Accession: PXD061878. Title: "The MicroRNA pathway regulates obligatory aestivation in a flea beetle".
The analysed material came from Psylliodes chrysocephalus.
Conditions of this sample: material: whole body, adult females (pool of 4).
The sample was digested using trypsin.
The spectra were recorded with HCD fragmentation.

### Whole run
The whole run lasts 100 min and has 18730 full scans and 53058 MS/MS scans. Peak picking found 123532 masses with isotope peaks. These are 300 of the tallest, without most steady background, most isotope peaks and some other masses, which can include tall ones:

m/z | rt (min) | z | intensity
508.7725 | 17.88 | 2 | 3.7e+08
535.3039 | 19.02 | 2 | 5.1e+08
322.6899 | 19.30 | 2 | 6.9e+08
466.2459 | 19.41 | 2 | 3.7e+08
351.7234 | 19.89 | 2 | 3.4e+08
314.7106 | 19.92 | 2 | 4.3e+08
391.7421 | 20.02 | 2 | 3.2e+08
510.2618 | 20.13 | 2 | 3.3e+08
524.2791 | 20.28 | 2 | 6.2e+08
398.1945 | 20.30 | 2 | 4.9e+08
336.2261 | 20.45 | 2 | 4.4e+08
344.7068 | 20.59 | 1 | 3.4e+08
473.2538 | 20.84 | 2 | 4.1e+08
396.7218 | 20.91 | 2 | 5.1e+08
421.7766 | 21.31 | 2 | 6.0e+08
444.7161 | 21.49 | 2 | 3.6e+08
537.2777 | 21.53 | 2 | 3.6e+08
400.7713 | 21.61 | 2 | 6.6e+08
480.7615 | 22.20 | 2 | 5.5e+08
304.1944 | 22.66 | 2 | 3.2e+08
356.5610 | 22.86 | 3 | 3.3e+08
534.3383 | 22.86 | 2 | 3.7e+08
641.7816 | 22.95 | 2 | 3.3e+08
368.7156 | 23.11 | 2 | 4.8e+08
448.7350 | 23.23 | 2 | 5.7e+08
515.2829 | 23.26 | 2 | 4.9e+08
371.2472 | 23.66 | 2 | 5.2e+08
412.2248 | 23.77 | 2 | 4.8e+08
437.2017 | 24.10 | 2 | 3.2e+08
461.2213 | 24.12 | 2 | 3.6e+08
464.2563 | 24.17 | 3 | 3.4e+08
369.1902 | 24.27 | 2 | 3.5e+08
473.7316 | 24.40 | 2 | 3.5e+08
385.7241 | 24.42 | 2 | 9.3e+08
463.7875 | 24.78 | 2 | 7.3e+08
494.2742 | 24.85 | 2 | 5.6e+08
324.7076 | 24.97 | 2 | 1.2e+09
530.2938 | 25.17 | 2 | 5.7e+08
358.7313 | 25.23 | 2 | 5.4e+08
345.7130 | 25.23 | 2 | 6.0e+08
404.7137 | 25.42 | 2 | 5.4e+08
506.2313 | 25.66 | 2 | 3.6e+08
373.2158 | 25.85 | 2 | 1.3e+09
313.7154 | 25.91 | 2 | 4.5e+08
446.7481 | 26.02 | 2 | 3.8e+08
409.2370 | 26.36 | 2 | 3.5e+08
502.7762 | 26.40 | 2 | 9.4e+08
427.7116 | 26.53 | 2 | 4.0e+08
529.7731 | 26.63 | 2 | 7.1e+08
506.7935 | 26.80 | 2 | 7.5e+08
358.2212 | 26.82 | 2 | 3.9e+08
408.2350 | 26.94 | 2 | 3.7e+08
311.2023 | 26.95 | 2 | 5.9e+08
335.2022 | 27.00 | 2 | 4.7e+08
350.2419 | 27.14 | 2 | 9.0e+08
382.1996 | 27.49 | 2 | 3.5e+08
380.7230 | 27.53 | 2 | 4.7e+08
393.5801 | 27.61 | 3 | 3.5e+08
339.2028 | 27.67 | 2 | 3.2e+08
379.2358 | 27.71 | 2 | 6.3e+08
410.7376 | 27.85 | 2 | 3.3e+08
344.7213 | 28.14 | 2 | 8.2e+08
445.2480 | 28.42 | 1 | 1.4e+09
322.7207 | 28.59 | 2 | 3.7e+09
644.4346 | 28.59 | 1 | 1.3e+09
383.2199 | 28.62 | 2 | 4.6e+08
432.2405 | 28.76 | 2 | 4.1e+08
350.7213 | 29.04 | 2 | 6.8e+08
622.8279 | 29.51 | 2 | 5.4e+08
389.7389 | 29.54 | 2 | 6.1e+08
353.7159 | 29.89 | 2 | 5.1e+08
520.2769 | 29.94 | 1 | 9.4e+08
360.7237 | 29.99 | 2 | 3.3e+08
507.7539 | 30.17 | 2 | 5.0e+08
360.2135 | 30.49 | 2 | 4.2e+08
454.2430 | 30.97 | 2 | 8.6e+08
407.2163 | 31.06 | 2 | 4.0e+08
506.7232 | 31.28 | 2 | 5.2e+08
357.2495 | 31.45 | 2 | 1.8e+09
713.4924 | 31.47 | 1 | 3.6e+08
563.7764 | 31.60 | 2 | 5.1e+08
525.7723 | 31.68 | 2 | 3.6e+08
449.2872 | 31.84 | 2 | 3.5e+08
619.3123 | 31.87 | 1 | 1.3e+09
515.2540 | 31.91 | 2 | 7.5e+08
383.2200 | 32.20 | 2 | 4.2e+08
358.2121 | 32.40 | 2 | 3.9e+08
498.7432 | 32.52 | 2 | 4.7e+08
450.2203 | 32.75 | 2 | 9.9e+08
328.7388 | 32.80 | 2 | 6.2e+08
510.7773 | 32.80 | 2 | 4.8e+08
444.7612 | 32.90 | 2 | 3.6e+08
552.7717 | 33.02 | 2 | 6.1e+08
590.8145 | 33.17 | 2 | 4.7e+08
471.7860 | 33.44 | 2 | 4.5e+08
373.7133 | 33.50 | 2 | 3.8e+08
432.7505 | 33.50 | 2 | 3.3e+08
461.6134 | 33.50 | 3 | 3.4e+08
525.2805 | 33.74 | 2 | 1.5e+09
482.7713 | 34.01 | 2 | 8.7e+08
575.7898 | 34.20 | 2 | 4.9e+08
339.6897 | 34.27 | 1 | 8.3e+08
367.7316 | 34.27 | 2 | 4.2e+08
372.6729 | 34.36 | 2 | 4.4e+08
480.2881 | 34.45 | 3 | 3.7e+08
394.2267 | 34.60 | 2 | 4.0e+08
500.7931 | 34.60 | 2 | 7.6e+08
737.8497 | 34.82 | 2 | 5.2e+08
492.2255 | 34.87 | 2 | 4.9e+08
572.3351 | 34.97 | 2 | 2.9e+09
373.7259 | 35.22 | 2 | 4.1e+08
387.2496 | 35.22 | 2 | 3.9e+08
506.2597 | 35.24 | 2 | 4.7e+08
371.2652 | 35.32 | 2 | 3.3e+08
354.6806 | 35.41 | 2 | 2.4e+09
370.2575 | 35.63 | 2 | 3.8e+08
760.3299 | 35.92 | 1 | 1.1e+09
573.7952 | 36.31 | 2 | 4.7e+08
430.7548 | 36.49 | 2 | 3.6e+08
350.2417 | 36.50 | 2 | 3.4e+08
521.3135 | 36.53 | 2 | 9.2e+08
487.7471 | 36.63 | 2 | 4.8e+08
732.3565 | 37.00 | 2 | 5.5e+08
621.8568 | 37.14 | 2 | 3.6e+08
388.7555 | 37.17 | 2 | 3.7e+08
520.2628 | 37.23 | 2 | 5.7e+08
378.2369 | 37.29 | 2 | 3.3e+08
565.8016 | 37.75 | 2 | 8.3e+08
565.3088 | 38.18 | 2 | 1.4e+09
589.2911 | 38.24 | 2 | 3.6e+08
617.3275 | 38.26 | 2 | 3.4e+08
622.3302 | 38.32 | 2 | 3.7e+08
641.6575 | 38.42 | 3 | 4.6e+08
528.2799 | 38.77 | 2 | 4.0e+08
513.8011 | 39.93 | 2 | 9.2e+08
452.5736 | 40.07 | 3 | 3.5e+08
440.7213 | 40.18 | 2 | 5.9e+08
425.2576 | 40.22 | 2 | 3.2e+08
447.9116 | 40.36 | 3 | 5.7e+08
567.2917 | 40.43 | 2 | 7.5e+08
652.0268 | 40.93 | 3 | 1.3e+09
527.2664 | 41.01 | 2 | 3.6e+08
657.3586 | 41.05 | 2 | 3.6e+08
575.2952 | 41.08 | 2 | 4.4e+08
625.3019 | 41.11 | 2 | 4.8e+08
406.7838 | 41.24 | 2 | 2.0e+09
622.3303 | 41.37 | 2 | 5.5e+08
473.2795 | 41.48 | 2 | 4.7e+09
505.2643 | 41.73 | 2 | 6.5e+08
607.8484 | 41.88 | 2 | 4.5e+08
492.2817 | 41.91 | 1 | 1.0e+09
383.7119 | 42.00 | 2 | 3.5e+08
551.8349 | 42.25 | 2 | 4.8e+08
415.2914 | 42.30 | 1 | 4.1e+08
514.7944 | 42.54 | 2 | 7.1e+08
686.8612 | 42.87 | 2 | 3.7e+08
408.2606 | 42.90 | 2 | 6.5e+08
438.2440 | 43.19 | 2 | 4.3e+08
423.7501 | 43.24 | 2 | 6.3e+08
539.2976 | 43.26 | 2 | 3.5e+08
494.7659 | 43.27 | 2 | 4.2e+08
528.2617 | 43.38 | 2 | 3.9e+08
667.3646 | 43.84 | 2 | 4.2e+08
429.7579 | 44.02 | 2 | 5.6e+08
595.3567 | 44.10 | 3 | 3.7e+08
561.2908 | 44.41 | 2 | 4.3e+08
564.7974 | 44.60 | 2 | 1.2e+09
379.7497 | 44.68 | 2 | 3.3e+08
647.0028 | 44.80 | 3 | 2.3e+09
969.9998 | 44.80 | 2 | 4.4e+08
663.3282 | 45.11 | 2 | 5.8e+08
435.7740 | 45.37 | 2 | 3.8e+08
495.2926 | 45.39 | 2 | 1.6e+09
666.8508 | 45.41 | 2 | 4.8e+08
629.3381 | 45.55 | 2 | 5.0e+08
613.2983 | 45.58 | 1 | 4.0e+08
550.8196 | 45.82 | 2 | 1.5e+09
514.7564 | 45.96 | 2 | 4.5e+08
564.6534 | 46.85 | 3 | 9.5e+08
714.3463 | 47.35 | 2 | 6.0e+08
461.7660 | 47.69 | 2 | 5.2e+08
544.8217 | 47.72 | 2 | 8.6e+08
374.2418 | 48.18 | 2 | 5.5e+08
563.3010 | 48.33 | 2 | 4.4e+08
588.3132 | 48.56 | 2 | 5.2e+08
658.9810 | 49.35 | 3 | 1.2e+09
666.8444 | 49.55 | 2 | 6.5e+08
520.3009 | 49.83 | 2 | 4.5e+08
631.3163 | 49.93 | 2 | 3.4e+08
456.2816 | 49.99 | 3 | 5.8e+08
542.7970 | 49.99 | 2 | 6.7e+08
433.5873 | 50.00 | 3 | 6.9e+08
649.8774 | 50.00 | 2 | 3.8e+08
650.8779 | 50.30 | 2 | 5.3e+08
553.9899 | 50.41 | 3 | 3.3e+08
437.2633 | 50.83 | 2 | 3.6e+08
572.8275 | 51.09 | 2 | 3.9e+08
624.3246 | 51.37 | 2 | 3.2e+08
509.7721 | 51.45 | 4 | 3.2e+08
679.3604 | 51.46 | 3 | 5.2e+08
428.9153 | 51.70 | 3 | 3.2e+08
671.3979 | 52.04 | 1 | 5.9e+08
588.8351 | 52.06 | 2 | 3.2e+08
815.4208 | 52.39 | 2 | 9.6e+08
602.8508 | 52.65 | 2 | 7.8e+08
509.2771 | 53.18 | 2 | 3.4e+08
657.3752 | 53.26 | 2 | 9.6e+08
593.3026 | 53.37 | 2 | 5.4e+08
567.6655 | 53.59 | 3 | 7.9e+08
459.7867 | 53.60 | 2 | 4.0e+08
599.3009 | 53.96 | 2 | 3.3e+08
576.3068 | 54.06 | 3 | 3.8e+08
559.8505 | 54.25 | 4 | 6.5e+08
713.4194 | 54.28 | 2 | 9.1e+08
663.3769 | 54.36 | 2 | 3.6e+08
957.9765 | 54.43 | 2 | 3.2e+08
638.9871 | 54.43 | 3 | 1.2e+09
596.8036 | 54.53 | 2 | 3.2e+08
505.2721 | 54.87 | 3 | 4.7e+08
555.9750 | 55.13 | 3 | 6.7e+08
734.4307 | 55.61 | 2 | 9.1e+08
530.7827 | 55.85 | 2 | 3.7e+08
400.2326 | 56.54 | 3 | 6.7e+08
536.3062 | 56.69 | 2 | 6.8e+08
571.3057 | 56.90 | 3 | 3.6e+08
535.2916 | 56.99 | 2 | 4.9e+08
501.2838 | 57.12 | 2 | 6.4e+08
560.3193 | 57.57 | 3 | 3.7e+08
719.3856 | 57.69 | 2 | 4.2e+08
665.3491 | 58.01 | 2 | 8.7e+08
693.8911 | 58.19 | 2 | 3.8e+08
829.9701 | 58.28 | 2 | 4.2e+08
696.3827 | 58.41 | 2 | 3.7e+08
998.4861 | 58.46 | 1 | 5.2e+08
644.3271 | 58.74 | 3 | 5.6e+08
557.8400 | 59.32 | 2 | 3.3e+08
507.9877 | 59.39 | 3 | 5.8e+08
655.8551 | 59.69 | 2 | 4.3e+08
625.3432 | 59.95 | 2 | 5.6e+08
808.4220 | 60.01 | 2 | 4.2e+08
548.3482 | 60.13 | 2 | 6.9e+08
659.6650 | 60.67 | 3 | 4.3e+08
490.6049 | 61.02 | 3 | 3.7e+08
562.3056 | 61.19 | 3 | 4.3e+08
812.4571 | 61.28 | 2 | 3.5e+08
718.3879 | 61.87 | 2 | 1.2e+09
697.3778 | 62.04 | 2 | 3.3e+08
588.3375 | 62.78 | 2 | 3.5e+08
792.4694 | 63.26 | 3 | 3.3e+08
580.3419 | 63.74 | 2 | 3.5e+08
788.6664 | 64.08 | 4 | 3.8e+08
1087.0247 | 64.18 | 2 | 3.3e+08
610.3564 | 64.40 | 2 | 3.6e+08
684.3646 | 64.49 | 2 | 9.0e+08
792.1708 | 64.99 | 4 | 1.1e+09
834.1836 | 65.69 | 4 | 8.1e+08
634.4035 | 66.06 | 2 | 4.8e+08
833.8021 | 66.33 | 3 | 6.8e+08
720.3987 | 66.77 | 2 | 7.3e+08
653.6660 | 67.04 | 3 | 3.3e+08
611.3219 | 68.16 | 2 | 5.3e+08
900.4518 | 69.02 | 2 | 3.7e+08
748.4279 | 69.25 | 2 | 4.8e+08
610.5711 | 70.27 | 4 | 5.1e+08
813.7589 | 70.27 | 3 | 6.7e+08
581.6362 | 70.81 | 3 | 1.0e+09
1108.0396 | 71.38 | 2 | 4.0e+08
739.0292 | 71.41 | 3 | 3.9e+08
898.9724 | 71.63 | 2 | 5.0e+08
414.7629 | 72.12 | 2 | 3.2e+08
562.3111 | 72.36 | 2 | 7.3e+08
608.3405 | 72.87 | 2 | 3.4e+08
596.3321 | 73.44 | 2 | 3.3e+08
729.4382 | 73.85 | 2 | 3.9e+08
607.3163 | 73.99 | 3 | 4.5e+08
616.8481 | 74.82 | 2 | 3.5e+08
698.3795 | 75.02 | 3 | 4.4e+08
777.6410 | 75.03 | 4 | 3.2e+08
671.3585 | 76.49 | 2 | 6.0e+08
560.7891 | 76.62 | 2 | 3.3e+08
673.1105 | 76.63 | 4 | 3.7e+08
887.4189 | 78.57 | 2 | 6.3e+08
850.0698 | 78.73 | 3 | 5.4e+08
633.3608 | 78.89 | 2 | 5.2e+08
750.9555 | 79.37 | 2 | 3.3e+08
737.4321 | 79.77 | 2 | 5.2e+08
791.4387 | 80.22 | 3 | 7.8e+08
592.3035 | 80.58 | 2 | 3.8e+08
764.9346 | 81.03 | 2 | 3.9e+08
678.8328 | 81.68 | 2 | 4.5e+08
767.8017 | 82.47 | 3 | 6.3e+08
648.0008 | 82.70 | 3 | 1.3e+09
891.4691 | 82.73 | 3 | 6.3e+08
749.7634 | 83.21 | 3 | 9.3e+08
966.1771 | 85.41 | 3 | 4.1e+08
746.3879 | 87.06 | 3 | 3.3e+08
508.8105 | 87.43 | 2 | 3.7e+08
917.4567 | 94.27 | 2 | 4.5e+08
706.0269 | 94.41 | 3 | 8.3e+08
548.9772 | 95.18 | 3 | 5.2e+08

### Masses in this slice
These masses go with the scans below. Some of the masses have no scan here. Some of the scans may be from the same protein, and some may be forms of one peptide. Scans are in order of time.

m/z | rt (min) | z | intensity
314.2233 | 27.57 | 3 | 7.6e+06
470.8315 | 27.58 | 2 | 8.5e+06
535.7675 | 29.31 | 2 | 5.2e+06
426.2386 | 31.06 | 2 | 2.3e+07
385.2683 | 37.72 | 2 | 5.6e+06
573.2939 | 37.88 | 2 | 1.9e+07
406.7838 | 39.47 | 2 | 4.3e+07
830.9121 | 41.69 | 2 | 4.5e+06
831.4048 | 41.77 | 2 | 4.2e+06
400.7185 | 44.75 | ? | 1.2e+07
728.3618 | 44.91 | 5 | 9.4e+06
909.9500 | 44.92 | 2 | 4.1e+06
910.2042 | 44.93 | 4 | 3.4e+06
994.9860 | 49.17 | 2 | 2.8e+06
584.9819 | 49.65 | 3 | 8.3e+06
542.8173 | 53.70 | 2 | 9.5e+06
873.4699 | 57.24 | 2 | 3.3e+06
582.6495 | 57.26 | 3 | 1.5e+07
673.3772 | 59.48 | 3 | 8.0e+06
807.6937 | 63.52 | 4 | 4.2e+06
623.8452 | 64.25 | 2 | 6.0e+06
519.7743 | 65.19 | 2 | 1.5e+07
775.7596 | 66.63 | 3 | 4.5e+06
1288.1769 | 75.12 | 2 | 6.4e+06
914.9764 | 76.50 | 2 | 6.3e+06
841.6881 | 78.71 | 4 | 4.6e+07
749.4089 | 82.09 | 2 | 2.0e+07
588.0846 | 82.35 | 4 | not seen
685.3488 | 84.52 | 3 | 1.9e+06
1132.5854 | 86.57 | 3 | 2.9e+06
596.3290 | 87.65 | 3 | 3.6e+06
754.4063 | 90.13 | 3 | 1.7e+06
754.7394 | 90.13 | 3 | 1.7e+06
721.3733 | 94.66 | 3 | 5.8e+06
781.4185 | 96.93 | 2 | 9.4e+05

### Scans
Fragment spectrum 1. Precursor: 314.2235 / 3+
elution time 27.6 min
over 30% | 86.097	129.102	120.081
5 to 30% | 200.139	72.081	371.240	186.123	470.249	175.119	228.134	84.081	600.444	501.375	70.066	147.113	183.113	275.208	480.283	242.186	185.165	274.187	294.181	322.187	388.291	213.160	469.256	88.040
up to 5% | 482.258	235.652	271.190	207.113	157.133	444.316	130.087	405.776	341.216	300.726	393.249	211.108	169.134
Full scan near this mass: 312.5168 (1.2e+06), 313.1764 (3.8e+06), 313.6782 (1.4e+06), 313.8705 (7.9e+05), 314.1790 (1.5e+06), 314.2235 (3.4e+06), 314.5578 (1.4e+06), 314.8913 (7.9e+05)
Suggested sequence: LIGGVLLKK 99%
Protein: Acid phosphatase (PSYICH_LOCUS10481, A0A9P0D4T7)
Fragment ions: 72.081 imm(V), 84.081 imm(K-NH3), 86.097 imm(L/I), 129.102 y1-H2O, 130.087 y1-NH3, 147.113 y1, 228.134 internal-IGG, 275.208 y2, 300.726 y5(2+), 341.216 b4, 388.291 y3, 405.776 y8-NH3(2+), 501.375 y4, 600.444 y5

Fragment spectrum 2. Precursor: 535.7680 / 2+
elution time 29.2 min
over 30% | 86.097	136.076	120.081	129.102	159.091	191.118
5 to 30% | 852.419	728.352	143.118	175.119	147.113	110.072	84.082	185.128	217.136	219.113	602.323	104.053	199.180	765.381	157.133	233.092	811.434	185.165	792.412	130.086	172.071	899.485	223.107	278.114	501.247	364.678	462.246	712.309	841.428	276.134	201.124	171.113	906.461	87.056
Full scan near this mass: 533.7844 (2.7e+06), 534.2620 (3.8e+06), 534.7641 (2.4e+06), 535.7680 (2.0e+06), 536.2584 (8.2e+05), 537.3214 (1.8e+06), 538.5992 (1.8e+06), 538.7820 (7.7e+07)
Suggested sequence: AFSYANIER 95%
Protein: Ubiquitin thioesterase (PSYICH_LOCUS5235, A0A9P0GBR0)
Fragment ions: 86.097 imm(L/I), 87.056 imm(N), 120.081 imm(F), 136.076 imm(Y), 175.119 y1, 191.118 a2, 219.113 b2, 602.323 y5, 765.381 y6, 852.419 y7

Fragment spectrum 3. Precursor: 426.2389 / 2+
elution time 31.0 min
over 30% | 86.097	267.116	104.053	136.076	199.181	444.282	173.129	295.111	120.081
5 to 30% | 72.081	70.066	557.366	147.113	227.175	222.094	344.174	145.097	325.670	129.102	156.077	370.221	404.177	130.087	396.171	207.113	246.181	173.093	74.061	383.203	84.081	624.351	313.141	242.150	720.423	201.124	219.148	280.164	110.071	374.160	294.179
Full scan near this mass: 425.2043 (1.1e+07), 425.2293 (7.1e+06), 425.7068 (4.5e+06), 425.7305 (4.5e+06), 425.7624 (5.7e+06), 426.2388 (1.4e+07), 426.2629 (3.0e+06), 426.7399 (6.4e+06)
Suggested sequence: MYIPTVK 99%
Protein: Acid phosphatase (PSYICH_LOCUS10481, A0A9P0D4T7)
Fragment ions: 70.066 imm(P), 72.081 imm(V), 74.061 imm(T), 84.081 imm(K-NH3), 86.097 imm(L/I), 104.053 imm(M), 129.102 y1-H2O, 130.087 y1-NH3, 136.076 imm(Y), 147.113 y1, 173.129 internal-TV-CO, 201.124 internal-TV, 246.181 y2, 267.116 a2, 295.111 b2, 444.282 y4, 557.366 y5, 720.423 y6

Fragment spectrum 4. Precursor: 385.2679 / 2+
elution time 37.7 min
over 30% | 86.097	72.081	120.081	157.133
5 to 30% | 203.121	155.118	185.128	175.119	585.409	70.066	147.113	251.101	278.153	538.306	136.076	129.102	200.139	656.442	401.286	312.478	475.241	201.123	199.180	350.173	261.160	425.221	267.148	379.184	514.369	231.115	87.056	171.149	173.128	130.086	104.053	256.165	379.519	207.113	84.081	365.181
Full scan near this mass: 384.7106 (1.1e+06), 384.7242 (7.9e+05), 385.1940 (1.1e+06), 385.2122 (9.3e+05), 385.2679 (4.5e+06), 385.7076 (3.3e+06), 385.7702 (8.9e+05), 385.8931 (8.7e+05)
Suggested sequence: LAALILR 99%
Protein: Myosin-VIIa (PSYICH_LOCUS6640, A0A9P0CTM9)
Fragment ions: 86.097 imm(L/I), 157.133 a2, 175.119 y1, 185.128 b2, 256.165 b3, 401.286 y3, 514.369 y4, 585.409 y5, 656.442 y6

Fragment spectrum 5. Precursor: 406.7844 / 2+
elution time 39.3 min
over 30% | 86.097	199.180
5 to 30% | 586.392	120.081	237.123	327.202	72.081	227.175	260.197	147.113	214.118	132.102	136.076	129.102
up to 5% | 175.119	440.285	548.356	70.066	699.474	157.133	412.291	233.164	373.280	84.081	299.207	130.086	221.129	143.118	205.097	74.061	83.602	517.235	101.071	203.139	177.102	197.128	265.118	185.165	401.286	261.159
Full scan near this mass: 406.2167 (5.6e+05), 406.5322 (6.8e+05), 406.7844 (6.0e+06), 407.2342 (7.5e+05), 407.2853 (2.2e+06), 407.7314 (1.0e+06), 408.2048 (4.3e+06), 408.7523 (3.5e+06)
Relative to scan 1, this peptide measures about 128.09 Da lighter. Recurring here: that scan's y1. Shifted by that mass: that scan's y3 to 260.197 (y2 here), y4 to 373.280 (y3 here).
Suggested sequence: LIGGVLLK 98%
Protein: Acid phosphatase (PSYICH_LOCUS10481, A0A9P0D4T7)
Fragment ions: 72.081 imm(V), 84.081 imm(K-NH3), 86.097 imm(L/I), 129.102 y1-H2O, 130.086 y1-NH3, 147.113 y1, 199.180 a2, 214.118 internal-GGV, 227.175 b2, 260.197 y2, 327.202 internal-IGGV, 373.280 y3, 412.291 a5, 440.285 b5, 586.392 y6, 699.474 y7

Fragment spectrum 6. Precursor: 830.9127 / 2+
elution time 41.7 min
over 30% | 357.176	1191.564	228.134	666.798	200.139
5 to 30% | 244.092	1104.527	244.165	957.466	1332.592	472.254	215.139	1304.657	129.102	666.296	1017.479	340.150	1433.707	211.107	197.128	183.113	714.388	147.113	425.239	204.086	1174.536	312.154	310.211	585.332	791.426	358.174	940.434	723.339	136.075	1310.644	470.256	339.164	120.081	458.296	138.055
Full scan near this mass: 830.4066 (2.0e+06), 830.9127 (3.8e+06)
Suggested sequence: INEISFQDEINNPK 99%
Protein: Large ribosomal subunit protein bL21m (PSYICH_LOCUS1884, A0A9P0G8A8)
Fragment ions: 120.081 imm(F), 129.102 y1-H2O, 147.113 y1, 200.139 a2, 211.107 b2-NH3, 228.134 b2, 244.092 internal-NE, 244.165 y2, 339.164 b3-H2O, 340.150 b3-NH3, 357.176 b3, 470.256 b4, 472.254 y4, 585.332 y5, 714.388 y6, 940.434 y8-NH3, 957.466 y8, 1104.527 y9, 1174.536 y10-NH3, 1191.564 y10, 1304.657 y11, 1433.707 y12

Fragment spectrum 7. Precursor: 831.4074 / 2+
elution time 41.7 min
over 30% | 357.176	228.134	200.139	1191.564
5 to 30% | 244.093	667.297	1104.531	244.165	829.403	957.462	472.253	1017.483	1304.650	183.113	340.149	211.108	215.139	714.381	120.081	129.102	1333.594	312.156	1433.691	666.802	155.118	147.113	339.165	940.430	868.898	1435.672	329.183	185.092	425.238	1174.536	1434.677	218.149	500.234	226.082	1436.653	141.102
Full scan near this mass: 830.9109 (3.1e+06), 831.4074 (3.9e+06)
Suggested sequence: INEISFQDEINNPK isolated at M+1 90%
Protein: Large ribosomal subunit protein bL21m (PSYICH_LOCUS1884, A0A9P0G8A8)
Fragment ions: 120.081 imm(F), 129.102 y1-H2O, 147.113 y1, 200.139 a2, 211.108 b2-NH3, 226.082 internal-NE-H2O, 228.134 b2, 244.093 internal-NE, 244.165 y2, 329.183 a3, 339.165 b3-H2O, 340.149 b3-NH3, 357.176 b3, 472.253 y4, 714.381 y6, 829.403 y7, 940.430 y8-NH3, 957.462 y8, 1104.531 y9, 1174.536 y10-NH3, 1191.564 y10, 1304.650 y11, 1433.691 y12

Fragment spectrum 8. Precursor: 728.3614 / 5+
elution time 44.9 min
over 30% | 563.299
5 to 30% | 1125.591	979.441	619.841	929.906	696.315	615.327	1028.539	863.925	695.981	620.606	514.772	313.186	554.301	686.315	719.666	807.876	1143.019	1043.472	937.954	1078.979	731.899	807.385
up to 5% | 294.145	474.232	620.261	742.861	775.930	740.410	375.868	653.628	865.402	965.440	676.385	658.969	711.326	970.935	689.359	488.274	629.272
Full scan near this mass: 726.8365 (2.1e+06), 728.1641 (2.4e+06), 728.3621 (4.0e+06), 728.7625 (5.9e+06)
Suggested sequence: APNTNMPTGVLHEHDDEVQAQIIPPEISKPSDR isolated at M+2 90%
Protein: Fatty acid desaturase domain-containing protein (PSYICH_LOCUS1723, A0A9P0G8C7)
Fragment ions: 313.186 internal-AQI, 375.868 y10(3+), 474.232 y4, 514.772 y9(2+), 563.299 y10(2+), 619.841 y11(2+), 629.272 b6, 676.385 y12(2+), 689.359 y6, 695.981 b19(3+), 696.315 b19(3+) 13C, 719.666 b20(3+), 731.899 y13-NH3(2+), 740.410 y13(2+), 775.930 y14(2+), 807.876 b15(2+), 929.906 b17(2+), 970.935 b18-NH3(2+), 979.441 b18(2+), 1028.539 y9, 1043.472 b19(2+), 1078.979 b20(2+), 1125.591 y10, 1143.019 b21(2+)

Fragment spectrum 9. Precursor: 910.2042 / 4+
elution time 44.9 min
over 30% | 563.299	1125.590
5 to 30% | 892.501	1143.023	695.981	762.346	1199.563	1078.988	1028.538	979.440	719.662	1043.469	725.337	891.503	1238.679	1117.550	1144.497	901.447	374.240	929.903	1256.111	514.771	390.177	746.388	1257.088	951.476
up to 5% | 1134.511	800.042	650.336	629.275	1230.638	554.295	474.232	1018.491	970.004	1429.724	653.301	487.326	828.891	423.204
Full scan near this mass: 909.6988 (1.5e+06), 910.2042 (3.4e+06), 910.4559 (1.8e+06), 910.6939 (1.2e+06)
Suggested sequence: APNTNMPTGVLHEHDDEVQAQIIPPEISKPSDR isolated at M+2 90%
Protein: Fatty acid desaturase domain-containing protein (PSYICH_LOCUS1723, A0A9P0G8C7)
Fragment ions: 474.232 y4, 514.771 y9(2+), 554.295 y10-H2O(2+), 563.299 y10(2+), 629.275 b6, 653.301 b18(3+), 695.981 b19(3+), 719.662 b20(3+), 762.346 b21(3+), 800.042 b22(3+), 929.903 b17(2+), 979.440 b18(2+), 1028.538 y9, 1043.469 b19(2+), 1078.988 b20(2+), 1125.590 y10, 1134.511 b21-NH3(2+), 1143.023 b21(2+), 1199.563 b22(2+), 1238.679 y11, 1256.111 b23(2+)

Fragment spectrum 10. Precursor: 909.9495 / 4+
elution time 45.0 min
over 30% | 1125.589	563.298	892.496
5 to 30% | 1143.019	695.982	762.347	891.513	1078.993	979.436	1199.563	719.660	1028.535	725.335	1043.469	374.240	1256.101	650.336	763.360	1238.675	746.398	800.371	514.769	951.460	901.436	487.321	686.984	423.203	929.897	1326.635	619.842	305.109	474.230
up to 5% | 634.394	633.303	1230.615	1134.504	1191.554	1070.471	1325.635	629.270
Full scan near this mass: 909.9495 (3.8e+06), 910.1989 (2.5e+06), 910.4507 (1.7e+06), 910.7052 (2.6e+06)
Suggested sequence: APNTNMPTGVLHEHDDEVQAQIIPPEISKPSDR isolated at M+1 90%
Protein: Fatty acid desaturase domain-containing protein (PSYICH_LOCUS1723, A0A9P0G8C7)
Fragment ions: 474.230 y4, 514.769 y9(2+), 563.298 y10(2+), 619.842 y11(2+), 629.270 b6, 695.982 b19(3+), 719.660 b20(3+), 762.347 b21(3+), 929.897 b17(2+), 979.436 b18(2+), 1028.535 y9, 1043.469 b19(2+), 1070.471 b20-NH3(2+), 1078.993 b20(2+), 1125.589 y10, 1134.504 b21-NH3(2+), 1143.019 b21(2+), 1199.563 b22(2+), 1238.675 y11, 1256.101 b23(2+)

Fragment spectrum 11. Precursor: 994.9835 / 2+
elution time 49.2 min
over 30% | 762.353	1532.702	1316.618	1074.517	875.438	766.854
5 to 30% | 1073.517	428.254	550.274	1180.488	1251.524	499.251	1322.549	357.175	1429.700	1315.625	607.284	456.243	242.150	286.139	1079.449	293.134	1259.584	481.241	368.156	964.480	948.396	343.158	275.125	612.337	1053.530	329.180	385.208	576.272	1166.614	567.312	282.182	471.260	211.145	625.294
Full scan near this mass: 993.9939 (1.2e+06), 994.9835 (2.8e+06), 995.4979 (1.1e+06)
Suggested sequence: unidentified

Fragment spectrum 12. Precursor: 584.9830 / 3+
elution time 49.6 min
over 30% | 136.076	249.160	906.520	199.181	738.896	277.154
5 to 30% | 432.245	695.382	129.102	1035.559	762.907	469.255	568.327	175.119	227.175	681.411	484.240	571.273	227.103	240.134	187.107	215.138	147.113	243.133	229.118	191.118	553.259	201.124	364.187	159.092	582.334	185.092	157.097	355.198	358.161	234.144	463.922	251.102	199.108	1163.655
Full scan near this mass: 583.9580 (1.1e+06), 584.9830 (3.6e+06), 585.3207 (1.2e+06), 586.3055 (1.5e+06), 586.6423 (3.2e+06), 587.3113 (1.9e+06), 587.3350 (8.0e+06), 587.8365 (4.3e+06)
Suggested sequence: LYSPEKEPQLVFFR 99%
Protein: Thioredoxin domain-containing protein (PSYICH_LOCUS1793, A0A9P0CEC5)
Fragment ions: 136.076 imm(Y), 157.097 internal-SP-CO, 175.119 y1, 185.092 internal-SP, 199.108 internal-PE-CO, 227.103 internal-PE, 249.160 a2, 251.102 internal-YS, 277.154 b2, 355.198 internal-PEK, 364.187 b3, 463.922 y11(3+), 469.255 y3, 484.240 internal-PEKE, 568.327 y4, 582.334 y9(2+), 681.411 y5, 695.382 y11(2+), 738.896 y12(2+), 906.520 y7, 1035.559 y8, 1163.655 y9

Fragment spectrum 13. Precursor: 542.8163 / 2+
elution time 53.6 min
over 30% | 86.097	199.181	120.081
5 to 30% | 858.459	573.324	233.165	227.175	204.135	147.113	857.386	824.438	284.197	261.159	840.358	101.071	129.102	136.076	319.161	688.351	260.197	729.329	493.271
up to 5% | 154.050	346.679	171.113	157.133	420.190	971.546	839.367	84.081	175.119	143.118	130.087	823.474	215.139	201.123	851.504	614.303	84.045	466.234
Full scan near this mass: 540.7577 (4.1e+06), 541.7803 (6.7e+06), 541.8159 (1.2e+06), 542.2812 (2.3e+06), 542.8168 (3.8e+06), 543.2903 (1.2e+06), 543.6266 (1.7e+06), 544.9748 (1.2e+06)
Suggested sequence: LLGIDPSELK 99%
Protein: Myosin motor domain-containing protein (PSYICH_LOCUS3496, A0A9P0CE47)
Fragment ions: 84.045 imm(E-H2O), 84.081 imm(K-NH3), 86.097 imm(L/I), 129.102 y1-H2O, 130.087 y1-NH3, 143.118 internal-LG-CO, 147.113 y1, 171.113 internal-LG, 199.181 a2, 227.175 b2, 260.197 y2, 284.197 b3, 573.324 y5, 688.351 y6, 858.459 y8, 971.546 y9

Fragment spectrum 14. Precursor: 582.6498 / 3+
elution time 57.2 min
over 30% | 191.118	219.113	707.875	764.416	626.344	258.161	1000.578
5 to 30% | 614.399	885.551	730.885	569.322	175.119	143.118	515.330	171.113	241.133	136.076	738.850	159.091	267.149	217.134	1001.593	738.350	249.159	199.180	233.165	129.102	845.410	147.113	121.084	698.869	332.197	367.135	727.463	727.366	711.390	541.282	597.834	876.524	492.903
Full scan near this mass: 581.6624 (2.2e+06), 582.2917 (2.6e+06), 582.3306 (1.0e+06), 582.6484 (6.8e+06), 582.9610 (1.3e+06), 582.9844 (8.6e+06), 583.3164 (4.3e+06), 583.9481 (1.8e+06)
Suggested sequence: AFLYGGHDGTIVNLLR 99%
Protein: Acid phosphatase (PSYICH_LOCUS10481, A0A9P0D4T7)
Fragment ions: 136.076 imm(Y), 175.119 y1, 191.118 a2, 219.113 b2, 332.197 b3, 367.135 internal-GGHD, 515.330 y4, 569.322 y10(2+), 597.834 y11(2+), 614.399 y5, 626.344 y12(2+), 698.869 y13-H2O(2+), 707.875 y13(2+), 764.416 y14(2+), 885.551 y8, 1000.578 y9

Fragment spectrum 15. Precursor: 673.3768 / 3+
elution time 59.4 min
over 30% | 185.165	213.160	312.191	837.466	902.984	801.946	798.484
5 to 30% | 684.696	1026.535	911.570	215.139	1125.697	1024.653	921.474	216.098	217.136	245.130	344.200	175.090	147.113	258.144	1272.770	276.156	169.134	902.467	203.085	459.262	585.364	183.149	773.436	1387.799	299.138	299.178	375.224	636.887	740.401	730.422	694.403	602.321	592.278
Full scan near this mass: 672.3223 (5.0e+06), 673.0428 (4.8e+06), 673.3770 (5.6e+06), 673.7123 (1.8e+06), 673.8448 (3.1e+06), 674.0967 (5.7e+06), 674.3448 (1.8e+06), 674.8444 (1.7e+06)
Suggested sequence: VLMAGSADFTLIGRPIVEK isolated at M+1 99%
Protein: Large ribosomal subunit protein bL21m (PSYICH_LOCUS1884, A0A9P0G8A8)
Fragment ions: 147.113 y1, 175.090 internal-MA-CO, 185.165 a2, 203.085 internal-MA, 213.160 b2, 215.139 internal-TL, 216.098 internal-AGS, 217.136 internal-LM-CO, 245.130 internal-LM, 258.144 y2-H2O, 276.156 y2, 344.200 b3, 375.224 y3, 585.364 y5, 636.887 y11(2+), 694.403 y12(2+), 773.436 y14(2+), 798.484 y7, 801.946 y15(2+), 837.466 y16(2+), 902.984 y17(2+), 911.570 y8, 1024.653 y9, 1125.697 y10, 1272.770 y11, 1387.799 y12

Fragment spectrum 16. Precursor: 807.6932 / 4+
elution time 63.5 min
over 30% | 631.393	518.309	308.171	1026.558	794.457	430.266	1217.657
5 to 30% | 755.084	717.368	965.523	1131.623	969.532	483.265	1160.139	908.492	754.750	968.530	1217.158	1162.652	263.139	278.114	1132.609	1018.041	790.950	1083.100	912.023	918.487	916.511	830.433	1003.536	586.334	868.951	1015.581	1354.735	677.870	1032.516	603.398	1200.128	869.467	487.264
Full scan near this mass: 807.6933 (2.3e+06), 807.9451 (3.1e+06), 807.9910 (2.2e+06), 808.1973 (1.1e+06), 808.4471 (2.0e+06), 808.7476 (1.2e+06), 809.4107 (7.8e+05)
Suggested sequence: HGIPLLYNGPLNDELILHTLTTNKEPVSK isolated at M+1 99%
Protein: Thioredoxin domain-containing protein (PSYICH_LOCUS1793, A0A9P0CEC5)
Fragment ions: 278.114 internal-YN, 308.171 b3, 430.266 y4, 483.265 b9(2+), 518.309 b5, 603.398 a6, 631.393 b6, 677.870 y12(2+), 754.750 y20(3+), 755.084 y20(3+) 13C, 790.950 y14(2+), 794.457 b7, 908.492 b8, 912.023 y16(2+), 965.523 b9, 969.532 y17(2+), 1003.536 y9, 1018.041 y18-NH3(2+), 1026.558 y18(2+), 1083.100 y19(2+), 1131.623 y20(2+), 1160.139 y21(2+), 1217.158 y22(2+), 1217.657 y22(2+) 13C, 1354.735 y12

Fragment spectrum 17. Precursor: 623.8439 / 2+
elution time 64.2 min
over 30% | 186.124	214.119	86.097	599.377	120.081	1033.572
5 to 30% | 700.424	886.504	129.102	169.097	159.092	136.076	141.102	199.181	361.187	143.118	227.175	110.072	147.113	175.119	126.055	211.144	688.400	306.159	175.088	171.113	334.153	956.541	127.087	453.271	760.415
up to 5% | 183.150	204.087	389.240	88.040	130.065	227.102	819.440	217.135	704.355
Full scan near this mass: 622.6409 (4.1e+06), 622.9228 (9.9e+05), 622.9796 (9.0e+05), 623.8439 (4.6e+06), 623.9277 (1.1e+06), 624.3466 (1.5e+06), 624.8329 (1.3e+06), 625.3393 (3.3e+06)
Suggested sequence: NVFWTPLLEK 99%
Protein: Uncharacterized protein (PSYICH_LOCUS6298, A0A9P0CRR9)
Fragment ions: 86.097 imm(L/I), 120.081 imm(F), 129.102 y1-H2O, 147.113 y1, 159.092 imm(W), 183.150 internal-PL-CO, 186.124 a2, 199.181 internal-LL-CO, 211.144 internal-PL, 214.119 b2, 227.175 internal-LL, 306.159 internal-FW-CO, 334.153 internal-FW, 361.187 b3, 389.240 y3, 453.271 internal-PLLE, 599.377 y5, 700.424 y6, 886.504 y7, 1033.572 y8

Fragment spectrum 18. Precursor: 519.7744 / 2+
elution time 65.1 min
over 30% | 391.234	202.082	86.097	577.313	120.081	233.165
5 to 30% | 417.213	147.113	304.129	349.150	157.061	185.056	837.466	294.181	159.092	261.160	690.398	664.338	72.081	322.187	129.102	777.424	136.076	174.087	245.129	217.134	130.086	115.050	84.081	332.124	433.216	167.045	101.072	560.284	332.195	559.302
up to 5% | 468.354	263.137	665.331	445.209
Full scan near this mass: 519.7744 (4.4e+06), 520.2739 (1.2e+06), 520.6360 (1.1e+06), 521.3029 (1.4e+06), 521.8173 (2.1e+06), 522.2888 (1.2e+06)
Suggested sequence: no peptide assigned

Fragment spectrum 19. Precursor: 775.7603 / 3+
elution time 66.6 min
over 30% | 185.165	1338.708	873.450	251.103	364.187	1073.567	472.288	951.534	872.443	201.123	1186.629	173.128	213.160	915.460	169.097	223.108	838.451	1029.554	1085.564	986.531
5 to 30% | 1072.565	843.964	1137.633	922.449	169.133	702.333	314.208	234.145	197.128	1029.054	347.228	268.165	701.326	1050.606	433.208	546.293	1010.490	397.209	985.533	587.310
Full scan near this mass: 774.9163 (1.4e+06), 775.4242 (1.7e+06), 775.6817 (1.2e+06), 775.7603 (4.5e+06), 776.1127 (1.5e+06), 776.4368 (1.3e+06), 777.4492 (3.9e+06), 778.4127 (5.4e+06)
Suggested sequence: APVEQIFSTIHTQIANQVLSK isolated at M+1 90%
Protein: Uncharacterized protein (PSYICH_LOCUS10436, A0A9P0D2P6)
Fragment ions: 169.097 b2, 234.145 y2, 268.165 b3, 347.228 y3, 397.209 b4, 843.964 y15(2+), 872.443 b8, 873.450 b8 13C, 1029.054 y18(2+), 1029.554 y18(2+) 13C

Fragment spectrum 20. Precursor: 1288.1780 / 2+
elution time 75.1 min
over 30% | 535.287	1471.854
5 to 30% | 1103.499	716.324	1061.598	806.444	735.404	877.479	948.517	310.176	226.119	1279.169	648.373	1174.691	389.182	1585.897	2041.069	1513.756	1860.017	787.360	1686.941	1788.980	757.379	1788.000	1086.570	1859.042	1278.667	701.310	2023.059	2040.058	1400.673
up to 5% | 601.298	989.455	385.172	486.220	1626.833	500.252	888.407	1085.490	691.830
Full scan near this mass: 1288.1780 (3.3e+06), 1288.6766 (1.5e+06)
Suggested sequence: none found

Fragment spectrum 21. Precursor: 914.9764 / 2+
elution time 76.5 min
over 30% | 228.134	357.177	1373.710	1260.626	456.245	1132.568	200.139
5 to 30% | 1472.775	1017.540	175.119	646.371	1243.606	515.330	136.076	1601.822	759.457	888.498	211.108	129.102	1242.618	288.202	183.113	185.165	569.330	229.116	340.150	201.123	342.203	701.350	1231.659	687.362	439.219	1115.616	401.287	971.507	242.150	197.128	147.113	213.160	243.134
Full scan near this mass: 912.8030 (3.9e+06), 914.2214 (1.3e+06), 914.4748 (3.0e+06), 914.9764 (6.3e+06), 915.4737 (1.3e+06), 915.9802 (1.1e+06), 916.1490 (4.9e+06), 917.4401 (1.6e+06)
Suggested sequence: NLEVIQDEELMNLIR 99%
Protein: Thioredoxin domain-containing protein (PSYICH_LOCUS1793, A0A9P0CEC5)
Fragment ions: 175.119 y1, 185.165 internal-VI-CO, 200.139 a2, 211.108 b2-NH3, 213.160 internal-VI, 228.134 b2, 242.150 internal-IQ, 243.134 internal-LE, 288.202 y2, 340.150 b3-NH3, 342.203 internal-LEV, 357.177 b3, 401.287 y3, 439.219 b4-NH3, 456.245 b4, 515.330 y4, 569.330 b5, 646.371 y5, 687.362 y11(2+), 759.457 y6, 888.498 y7, 1017.540 y8, 1132.568 y9, 1242.618 y10-H2O, 1243.606 y10-NH3, 1260.626 y10, 1373.710 y11, 1472.775 y12, 1601.822 y13

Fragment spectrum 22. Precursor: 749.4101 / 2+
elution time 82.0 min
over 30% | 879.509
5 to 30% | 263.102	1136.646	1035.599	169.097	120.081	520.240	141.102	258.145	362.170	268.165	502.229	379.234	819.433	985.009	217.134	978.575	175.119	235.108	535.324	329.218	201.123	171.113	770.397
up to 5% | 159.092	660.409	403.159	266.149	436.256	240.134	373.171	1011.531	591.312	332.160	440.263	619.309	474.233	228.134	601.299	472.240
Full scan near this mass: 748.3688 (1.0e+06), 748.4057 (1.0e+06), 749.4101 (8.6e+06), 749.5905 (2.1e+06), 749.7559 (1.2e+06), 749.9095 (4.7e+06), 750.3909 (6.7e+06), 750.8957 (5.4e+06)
Suggested sequence: FDVTGVPSFILFR 99%
Protein: Thioredoxin domain-containing protein (PSYICH_LOCUS1793, A0A9P0CEC5)
Fragment ions: 120.081 imm(F), 175.119 y1, 201.123 internal-VT, 235.108 a2, 240.134 internal-VTG-H2O, 258.145 internal-VTG, 263.102 b2, 332.160 internal-PSF, 362.170 b3, 373.171 internal-DVTG, 440.263 y7(2+), 502.229 b5-H2O, 520.240 b5, 591.312 a6, 601.299 b6-H2O, 619.309 b6, 879.509 y7, 978.575 y8, 1035.599 y9, 1136.646 y10

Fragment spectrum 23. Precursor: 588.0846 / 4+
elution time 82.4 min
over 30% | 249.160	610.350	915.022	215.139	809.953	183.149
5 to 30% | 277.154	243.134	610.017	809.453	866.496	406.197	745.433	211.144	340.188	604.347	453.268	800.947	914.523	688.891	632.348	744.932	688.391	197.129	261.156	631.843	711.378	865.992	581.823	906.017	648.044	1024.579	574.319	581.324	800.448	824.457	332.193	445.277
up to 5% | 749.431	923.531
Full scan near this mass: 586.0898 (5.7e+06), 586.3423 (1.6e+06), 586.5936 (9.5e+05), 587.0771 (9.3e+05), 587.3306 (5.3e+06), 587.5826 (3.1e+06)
Suggested sequence: YIELPIELITHTVLHELANK isolated at M+3 99%
Protein: F-box domain-containing protein (PSYICH_LOCUS166, A0A9P0CIM0)
Fragment ions: 183.149 internal-LP-CO, 197.129 internal-IT-H2O, 211.144 internal-LP, 215.139 internal-IT, 243.134 internal-IE, 249.160 a2, 261.156 y2, 277.154 b2, 332.193 y3, 340.188 internal-ELP, 406.197 b3, 445.277 y4, 453.268 y8-H2O(2+), 574.319 y5, 581.324 y10(2+), 581.823 y10(2+) 13C, 610.017 y16(3+), 610.350 y16(3+) 13C, 631.843 y11(2+), 632.348 y11(2+) 13C, 688.391 y12(2+), 688.891 y12(2+) 13C, 711.378 y6, 744.932 y13(2+), 745.433 y13(2+) 13C, 800.448 y14-H2O(2+), 800.947 y14-H2O(2+) 13C, 809.453 y14(2+), 809.953 y14(2+) 13C, 824.457 y7, 865.992 y15(2+), 866.496 y15(2+) 13C, 914.523 y16(2+), 915.022 y16(2+) 13C, 923.531 y8, 1024.579 y9

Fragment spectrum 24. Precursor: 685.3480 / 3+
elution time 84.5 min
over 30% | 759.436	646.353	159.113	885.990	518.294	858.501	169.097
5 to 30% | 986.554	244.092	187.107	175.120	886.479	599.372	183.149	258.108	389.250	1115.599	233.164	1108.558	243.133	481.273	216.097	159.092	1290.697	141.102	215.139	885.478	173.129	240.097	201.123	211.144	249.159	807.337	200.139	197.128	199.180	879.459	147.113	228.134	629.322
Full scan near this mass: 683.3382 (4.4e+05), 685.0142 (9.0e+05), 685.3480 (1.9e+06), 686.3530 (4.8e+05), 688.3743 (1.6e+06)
Suggested sequence: SVNEMTYLEQVLQETLR isolated at M+1 99%
Protein: Cytochrome P450 (PSYICH_LOCUS603, A0A9P0CFQ1)
Fragment ions: 159.113 a2, 169.097 b2-H2O, 175.120 y1, 187.107 b2, 197.128 internal-TL-H2O, 200.139 internal-QV-CO, 215.139 internal-TL, 216.097 internal-NE-CO, 228.134 internal-QV, 240.097 internal-EQ-H2O, 243.133 internal-LE, 244.092 internal-NE, 258.108 internal-EQ, 389.250 y3, 518.294 y4, 629.322 y5-NH3, 646.353 y5, 759.436 y6, 807.337 b7-H2O, 858.501 y7, 986.554 y8, 1115.599 y9

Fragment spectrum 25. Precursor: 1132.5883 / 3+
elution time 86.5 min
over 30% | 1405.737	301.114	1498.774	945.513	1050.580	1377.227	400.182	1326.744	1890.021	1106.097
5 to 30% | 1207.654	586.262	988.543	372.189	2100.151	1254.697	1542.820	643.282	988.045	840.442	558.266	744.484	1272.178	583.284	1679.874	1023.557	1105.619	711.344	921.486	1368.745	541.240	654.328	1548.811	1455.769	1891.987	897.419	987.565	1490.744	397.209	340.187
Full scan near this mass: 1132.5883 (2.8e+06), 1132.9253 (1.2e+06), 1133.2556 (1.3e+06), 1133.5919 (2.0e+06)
Suggested sequence: GDQVWGPLEWQPIPIHSEPLEQDMLLLVR 99%
Protein: Acid phosphatase (PSYICH_LOCUS10481, A0A9P0D4T7)
Fragment ions: 301.114 b3, 340.187 internal-PLE, 372.189 a4, 397.209 internal-GPLE, 400.182 b4, 541.240 internal-EWQP, 558.266 a5, 586.262 b5, 643.282 b6, 654.328 internal-PLEWQ, 744.484 y6, 840.442 y14(2+), 945.513 y16(2+), 987.565 y8, 1050.580 y18(2+), 1106.097 y19-NH3(2+), 1207.654 y20(2+), 1272.178 y21(2+), 1326.744 y11, 1377.227 y23(2+), 1405.737 y24(2+), 1498.774 y25(2+), 1542.820 y13, 1679.874 y14, 1890.021 y16, 2100.151 y18

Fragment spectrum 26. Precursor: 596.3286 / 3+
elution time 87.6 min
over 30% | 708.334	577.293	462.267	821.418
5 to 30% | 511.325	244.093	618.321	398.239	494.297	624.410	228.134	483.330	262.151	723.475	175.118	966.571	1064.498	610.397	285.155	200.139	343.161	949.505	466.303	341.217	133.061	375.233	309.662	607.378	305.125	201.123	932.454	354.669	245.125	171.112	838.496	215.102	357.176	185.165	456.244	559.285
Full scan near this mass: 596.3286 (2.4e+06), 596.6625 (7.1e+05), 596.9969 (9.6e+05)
Suggested sequence: LGINILVDQLMDSISR 99%
Protein: F-box domain-containing protein (PSYICH_LOCUS166, A0A9P0CIM0)
Fragment ions: 171.112 b2, 175.118 y1, 200.139 internal-IN-CO, 201.123 internal-SI, 215.102 internal-VD, 228.134 internal-IN, 244.093 internal-DQ, 245.125 y2-NH3, 262.151 y2, 285.155 internal-GIN, 341.217 internal-INI, 343.161 internal-VDQ, 354.669 y6(2+), 357.176 internal-DQL, 375.233 y3, 398.239 b4, 456.244 internal-LVDQ, 462.267 y4, 483.330 a5, 494.297 b5-NH3, 511.325 b5, 559.285 y5-H2O, 577.293 y5, 607.378 b6-NH3, 624.410 b6, 708.334 y6, 723.475 b7, 821.418 y7, 838.496 b8, 932.454 y8-NH3, 966.571 b9, 1064.498 y9

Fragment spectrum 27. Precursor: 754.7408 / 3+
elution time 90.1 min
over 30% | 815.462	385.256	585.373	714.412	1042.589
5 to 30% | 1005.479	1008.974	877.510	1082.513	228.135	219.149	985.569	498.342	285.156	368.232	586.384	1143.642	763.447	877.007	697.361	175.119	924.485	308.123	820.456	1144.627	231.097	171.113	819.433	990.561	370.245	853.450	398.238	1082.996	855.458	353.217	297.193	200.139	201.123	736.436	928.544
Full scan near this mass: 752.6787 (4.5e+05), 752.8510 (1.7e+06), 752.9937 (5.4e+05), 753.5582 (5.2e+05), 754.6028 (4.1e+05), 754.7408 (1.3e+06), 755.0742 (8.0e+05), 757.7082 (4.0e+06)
Suggested sequence: YGSLLDGLADLTGGITESIPLR isolated at M+1 99%
Protein: Calpain catalytic domain-containing protein (PSYICH_LOCUS10538, A0A9P0CWK7)
Fragment ions: 171.113 internal-GL, 175.119 y1, 201.123 internal-SL, 228.135 internal-GGI, 231.097 internal-TE, 308.123 b3, 368.232 y3-NH3, 385.256 y3, 498.342 y4, 585.373 y5, 714.412 y6, 815.462 y7, 819.433 b8, 855.458 y17-H2O(2+), 928.544 y8, 985.569 y9, 1005.479 b10, 1042.589 y10, 1143.642 y11

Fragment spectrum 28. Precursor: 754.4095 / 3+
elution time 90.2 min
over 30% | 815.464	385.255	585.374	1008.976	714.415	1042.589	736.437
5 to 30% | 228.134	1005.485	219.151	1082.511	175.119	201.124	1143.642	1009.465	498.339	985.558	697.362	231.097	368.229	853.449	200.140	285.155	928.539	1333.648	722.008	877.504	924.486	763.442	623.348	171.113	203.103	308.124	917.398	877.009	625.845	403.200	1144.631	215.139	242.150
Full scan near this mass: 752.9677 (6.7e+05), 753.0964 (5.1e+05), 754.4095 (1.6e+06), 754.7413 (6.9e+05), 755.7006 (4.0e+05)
Suggested sequence: YGSLLDGLADLTGGITESIPLR 99%
Protein: Calpain catalytic domain-containing protein (PSYICH_LOCUS10538, A0A9P0CWK7)
Fragment ions: 171.113 internal-GL, 175.119 y1, 201.124 internal-SL, 203.103 internal-TE-CO, 215.139 internal-LT, 228.134 internal-GGI, 231.097 internal-TE, 242.150 internal-GLA, 308.124 b3, 368.229 y3-NH3, 385.255 y3, 403.200 b4-H2O, 498.339 y4, 585.374 y5, 714.415 y6, 815.464 y7, 928.539 y8, 985.558 y9, 1005.485 b10, 1042.589 y10, 1143.642 y11, 1333.648 b14

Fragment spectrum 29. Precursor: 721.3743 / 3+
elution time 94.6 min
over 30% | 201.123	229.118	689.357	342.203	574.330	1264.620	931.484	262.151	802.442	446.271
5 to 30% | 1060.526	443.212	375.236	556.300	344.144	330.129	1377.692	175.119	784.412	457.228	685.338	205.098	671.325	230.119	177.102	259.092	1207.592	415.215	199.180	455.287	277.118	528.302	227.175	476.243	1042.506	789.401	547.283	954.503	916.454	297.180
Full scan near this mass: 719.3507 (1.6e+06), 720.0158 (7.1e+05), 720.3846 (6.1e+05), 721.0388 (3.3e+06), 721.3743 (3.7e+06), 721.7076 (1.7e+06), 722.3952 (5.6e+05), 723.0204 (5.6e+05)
Suggested sequence: DIILDDVLGFEELDQALSR isolated at M+1 99%
Protein: Myosin motor domain-containing protein (PSYICH_LOCUS3496, A0A9P0CE47)
Fragment ions: 175.119 y1, 177.102 internal-GF-CO, 199.180 internal-II-CO, 201.123 a2, 205.098 internal-GF, 227.175 internal-II, 229.118 b2, 259.092 internal-EE, 262.151 y2, 277.118 internal-FE, 330.129 internal-DDV, 342.203 b3, 344.144 internal-LDD, 375.236 y3, 443.212 internal-LDDV, 446.271 y4, 455.287 b4, 457.228 internal-ILDD, 574.330 y5, 685.338 b6, 689.357 y6, 784.412 b7, 802.442 y7, 931.484 y8, 1042.506 y9-H2O, 1060.526 y9, 1207.592 y10, 1264.620 y11, 1377.692 y12

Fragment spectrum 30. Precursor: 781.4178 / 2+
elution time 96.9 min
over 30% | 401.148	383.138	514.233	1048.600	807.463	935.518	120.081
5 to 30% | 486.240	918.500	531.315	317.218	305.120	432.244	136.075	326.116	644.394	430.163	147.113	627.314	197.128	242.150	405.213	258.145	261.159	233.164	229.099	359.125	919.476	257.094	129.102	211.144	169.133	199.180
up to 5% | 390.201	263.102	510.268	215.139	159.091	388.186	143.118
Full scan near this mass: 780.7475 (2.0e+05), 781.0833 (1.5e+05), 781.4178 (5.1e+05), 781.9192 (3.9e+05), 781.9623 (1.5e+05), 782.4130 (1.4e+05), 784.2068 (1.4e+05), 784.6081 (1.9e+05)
Suggested sequence: C(+39.99)LSGLLQYIVDGLK 75%
Protein: Myosin-VIIa (PSYICH_LOCUS6640, A0A9P0CTM9), if the peptide is right
Fragment ions: 129.102 y1-H2O, 136.075 imm(Y), 147.113 y1, 229.099 a2, 242.150 internal-LQ, 257.094 b2, 258.145 internal-LSG, 317.218 y3, 326.116 b3-H2O, 383.138 b4-H2O, 401.148 b4, 405.213 internal-LQY, 432.244 y4, 486.240 a5, 514.233 b5, 531.315 y5, 627.314 b6, 644.394 y6, 807.463 y7, 918.500 y8-NH3, 935.518 y8, 1048.600 y9

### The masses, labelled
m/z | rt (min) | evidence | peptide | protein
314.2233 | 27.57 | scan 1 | LIGGVLLKK | Acid phosphatase (A0A9P0D4T7)
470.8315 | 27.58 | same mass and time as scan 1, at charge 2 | LIGGVLLKK | Acid phosphatase (A0A9P0D4T7)
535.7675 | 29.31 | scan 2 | AFSYANIER | Ubiquitin thioesterase (A0A9P0GBR0)
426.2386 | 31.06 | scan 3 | MYIPTVK | Acid phosphatase (A0A9P0D4T7)
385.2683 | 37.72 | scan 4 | LAALILR | Myosin-VIIa (A0A9P0CTM9)
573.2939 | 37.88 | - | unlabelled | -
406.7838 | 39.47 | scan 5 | LIGGVLLK | Acid phosphatase (A0A9P0D4T7)
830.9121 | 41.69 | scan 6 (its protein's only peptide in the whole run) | INEISFQDEINNPK | Large ribosomal subunit protein bL21m (A0A9P0G8A8) (rests on one peptide)
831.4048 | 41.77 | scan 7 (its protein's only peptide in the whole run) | INEISFQDEINNPK isolated at M+1 | Large ribosomal subunit protein bL21m (A0A9P0G8A8) (rests on one peptide)
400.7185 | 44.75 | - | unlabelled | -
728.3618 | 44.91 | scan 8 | APNTNMPTGVLHEHDDEVQAQIIPPEISKPSDR isolated at M+2 | Fatty acid desaturase domain-containing protein (A0A9P0G8C7)
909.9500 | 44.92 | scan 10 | APNTNMPTGVLHEHDDEVQAQIIPPEISKPSDR isolated at M+1 | Fatty acid desaturase domain-containing protein (A0A9P0G8C7)
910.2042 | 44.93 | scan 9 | APNTNMPTGVLHEHDDEVQAQIIPPEISKPSDR isolated at M+2 | Fatty acid desaturase domain-containing protein (A0A9P0G8C7)
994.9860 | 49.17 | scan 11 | unlabelled | -
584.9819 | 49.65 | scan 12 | LYSPEKEPQLVFFR | Thioredoxin domain-containing protein (A0A9P0CEC5)
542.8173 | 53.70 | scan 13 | LLGIDPSELK | Myosin motor domain-containing protein (A0A9P0CE47)
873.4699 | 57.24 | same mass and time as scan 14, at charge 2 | AFLYGGHDGTIVNLLR | Acid phosphatase (A0A9P0D4T7)
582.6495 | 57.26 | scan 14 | AFLYGGHDGTIVNLLR | Acid phosphatase (A0A9P0D4T7)
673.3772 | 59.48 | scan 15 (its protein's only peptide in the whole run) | VLMAGSADFTLIGRPIVEK isolated at M+1 | Large ribosomal subunit protein bL21m (A0A9P0G8A8) (rests on one peptide)
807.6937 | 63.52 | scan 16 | HGIPLLYNGPLNDELILHTLTTNKEPVSK isolated at M+1 | Thioredoxin domain-containing protein (A0A9P0CEC5)
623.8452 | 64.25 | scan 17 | NVFWTPLLEK | Uncharacterized protein (A0A9P0CRR9)
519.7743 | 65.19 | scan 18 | unlabelled | -
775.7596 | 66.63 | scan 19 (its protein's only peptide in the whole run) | APVEQIFSTIHTQIANQVLSK isolated at M+1 | Uncharacterized protein (A0A9P0D2P6) (rests on one peptide)
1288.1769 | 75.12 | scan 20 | unlabelled | -
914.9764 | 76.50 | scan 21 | NLEVIQDEELMNLIR | Thioredoxin domain-containing protein (A0A9P0CEC5)
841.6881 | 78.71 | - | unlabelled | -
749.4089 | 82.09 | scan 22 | FDVTGVPSFILFR | Thioredoxin domain-containing protein (A0A9P0CEC5)
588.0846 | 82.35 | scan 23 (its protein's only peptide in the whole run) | YIELPIELITHTVLHELANK isolated at M+3 | F-box domain-containing protein (A0A9P0CIM0) (rests on one peptide)
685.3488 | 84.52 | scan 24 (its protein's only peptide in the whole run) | SVNEMTYLEQVLQETLR isolated at M+1 | Cytochrome P450 (A0A9P0CFQ1) (rests on one peptide)
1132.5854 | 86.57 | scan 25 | GDQVWGPLEWQPIPIHSEPLEQDMLLLVR | Acid phosphatase (A0A9P0D4T7)
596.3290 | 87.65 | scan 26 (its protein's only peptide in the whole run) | LGINILVDQLMDSISR | F-box domain-containing protein (A0A9P0CIM0) (rests on one peptide)
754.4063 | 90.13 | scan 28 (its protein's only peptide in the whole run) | YGSLLDGLADLTGGITESIPLR | Calpain catalytic domain-containing protein (A0A9P0CWK7) (rests on one peptide)
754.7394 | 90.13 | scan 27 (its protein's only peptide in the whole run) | YGSLLDGLADLTGGITESIPLR isolated at M+1 | Calpain catalytic domain-containing protein (A0A9P0CWK7) (rests on one peptide)
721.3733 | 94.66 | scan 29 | DIILDDVLGFEELDQALSR isolated at M+1 | Myosin motor domain-containing protein (A0A9P0CE47)
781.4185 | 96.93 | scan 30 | C(+39.99)LSGLLQYIVDGLK (uncertain) | Myosin-VIIa (A0A9P0CTM9), if the peptide is right

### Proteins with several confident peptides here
- Scans 1, 3, 5, 14 and 25: 5 peptides of Acid phosphatase (PSYICH_LOCUS10481, A0A9P0D4T7). These scans cover residues 132-160, 236-242, 256-264 and 281-296 of its 387 residues.
- Scans 6, 7 and 15: 2 peptides of Large ribosomal subunit protein bL21m (PSYICH_LOCUS1884, A0A9P0G8A8). These scans cover residues 115-133 and 177-190 of its 201 residues.
- Scans 12, 16, 21 and 22: 4 peptides of Thioredoxin domain-containing protein (PSYICH_LOCUS1793, A0A9P0CEC5). These scans cover residues 19-33, 83-125 and 195-207 of its 285 residues.
- Scans 13 and 29: 2 peptides of Myosin motor domain-containing protein (PSYICH_LOCUS3496, A0A9P0CE47). These scans cover residues 307-325 and 378-387 of its 1094 residues.
- Scans 23 and 26: 2 peptides of F-box domain-containing protein (PSYICH_LOCUS166, A0A9P0CIM0). These scans cover residues 117-136 and 422-437 of its 524 residues.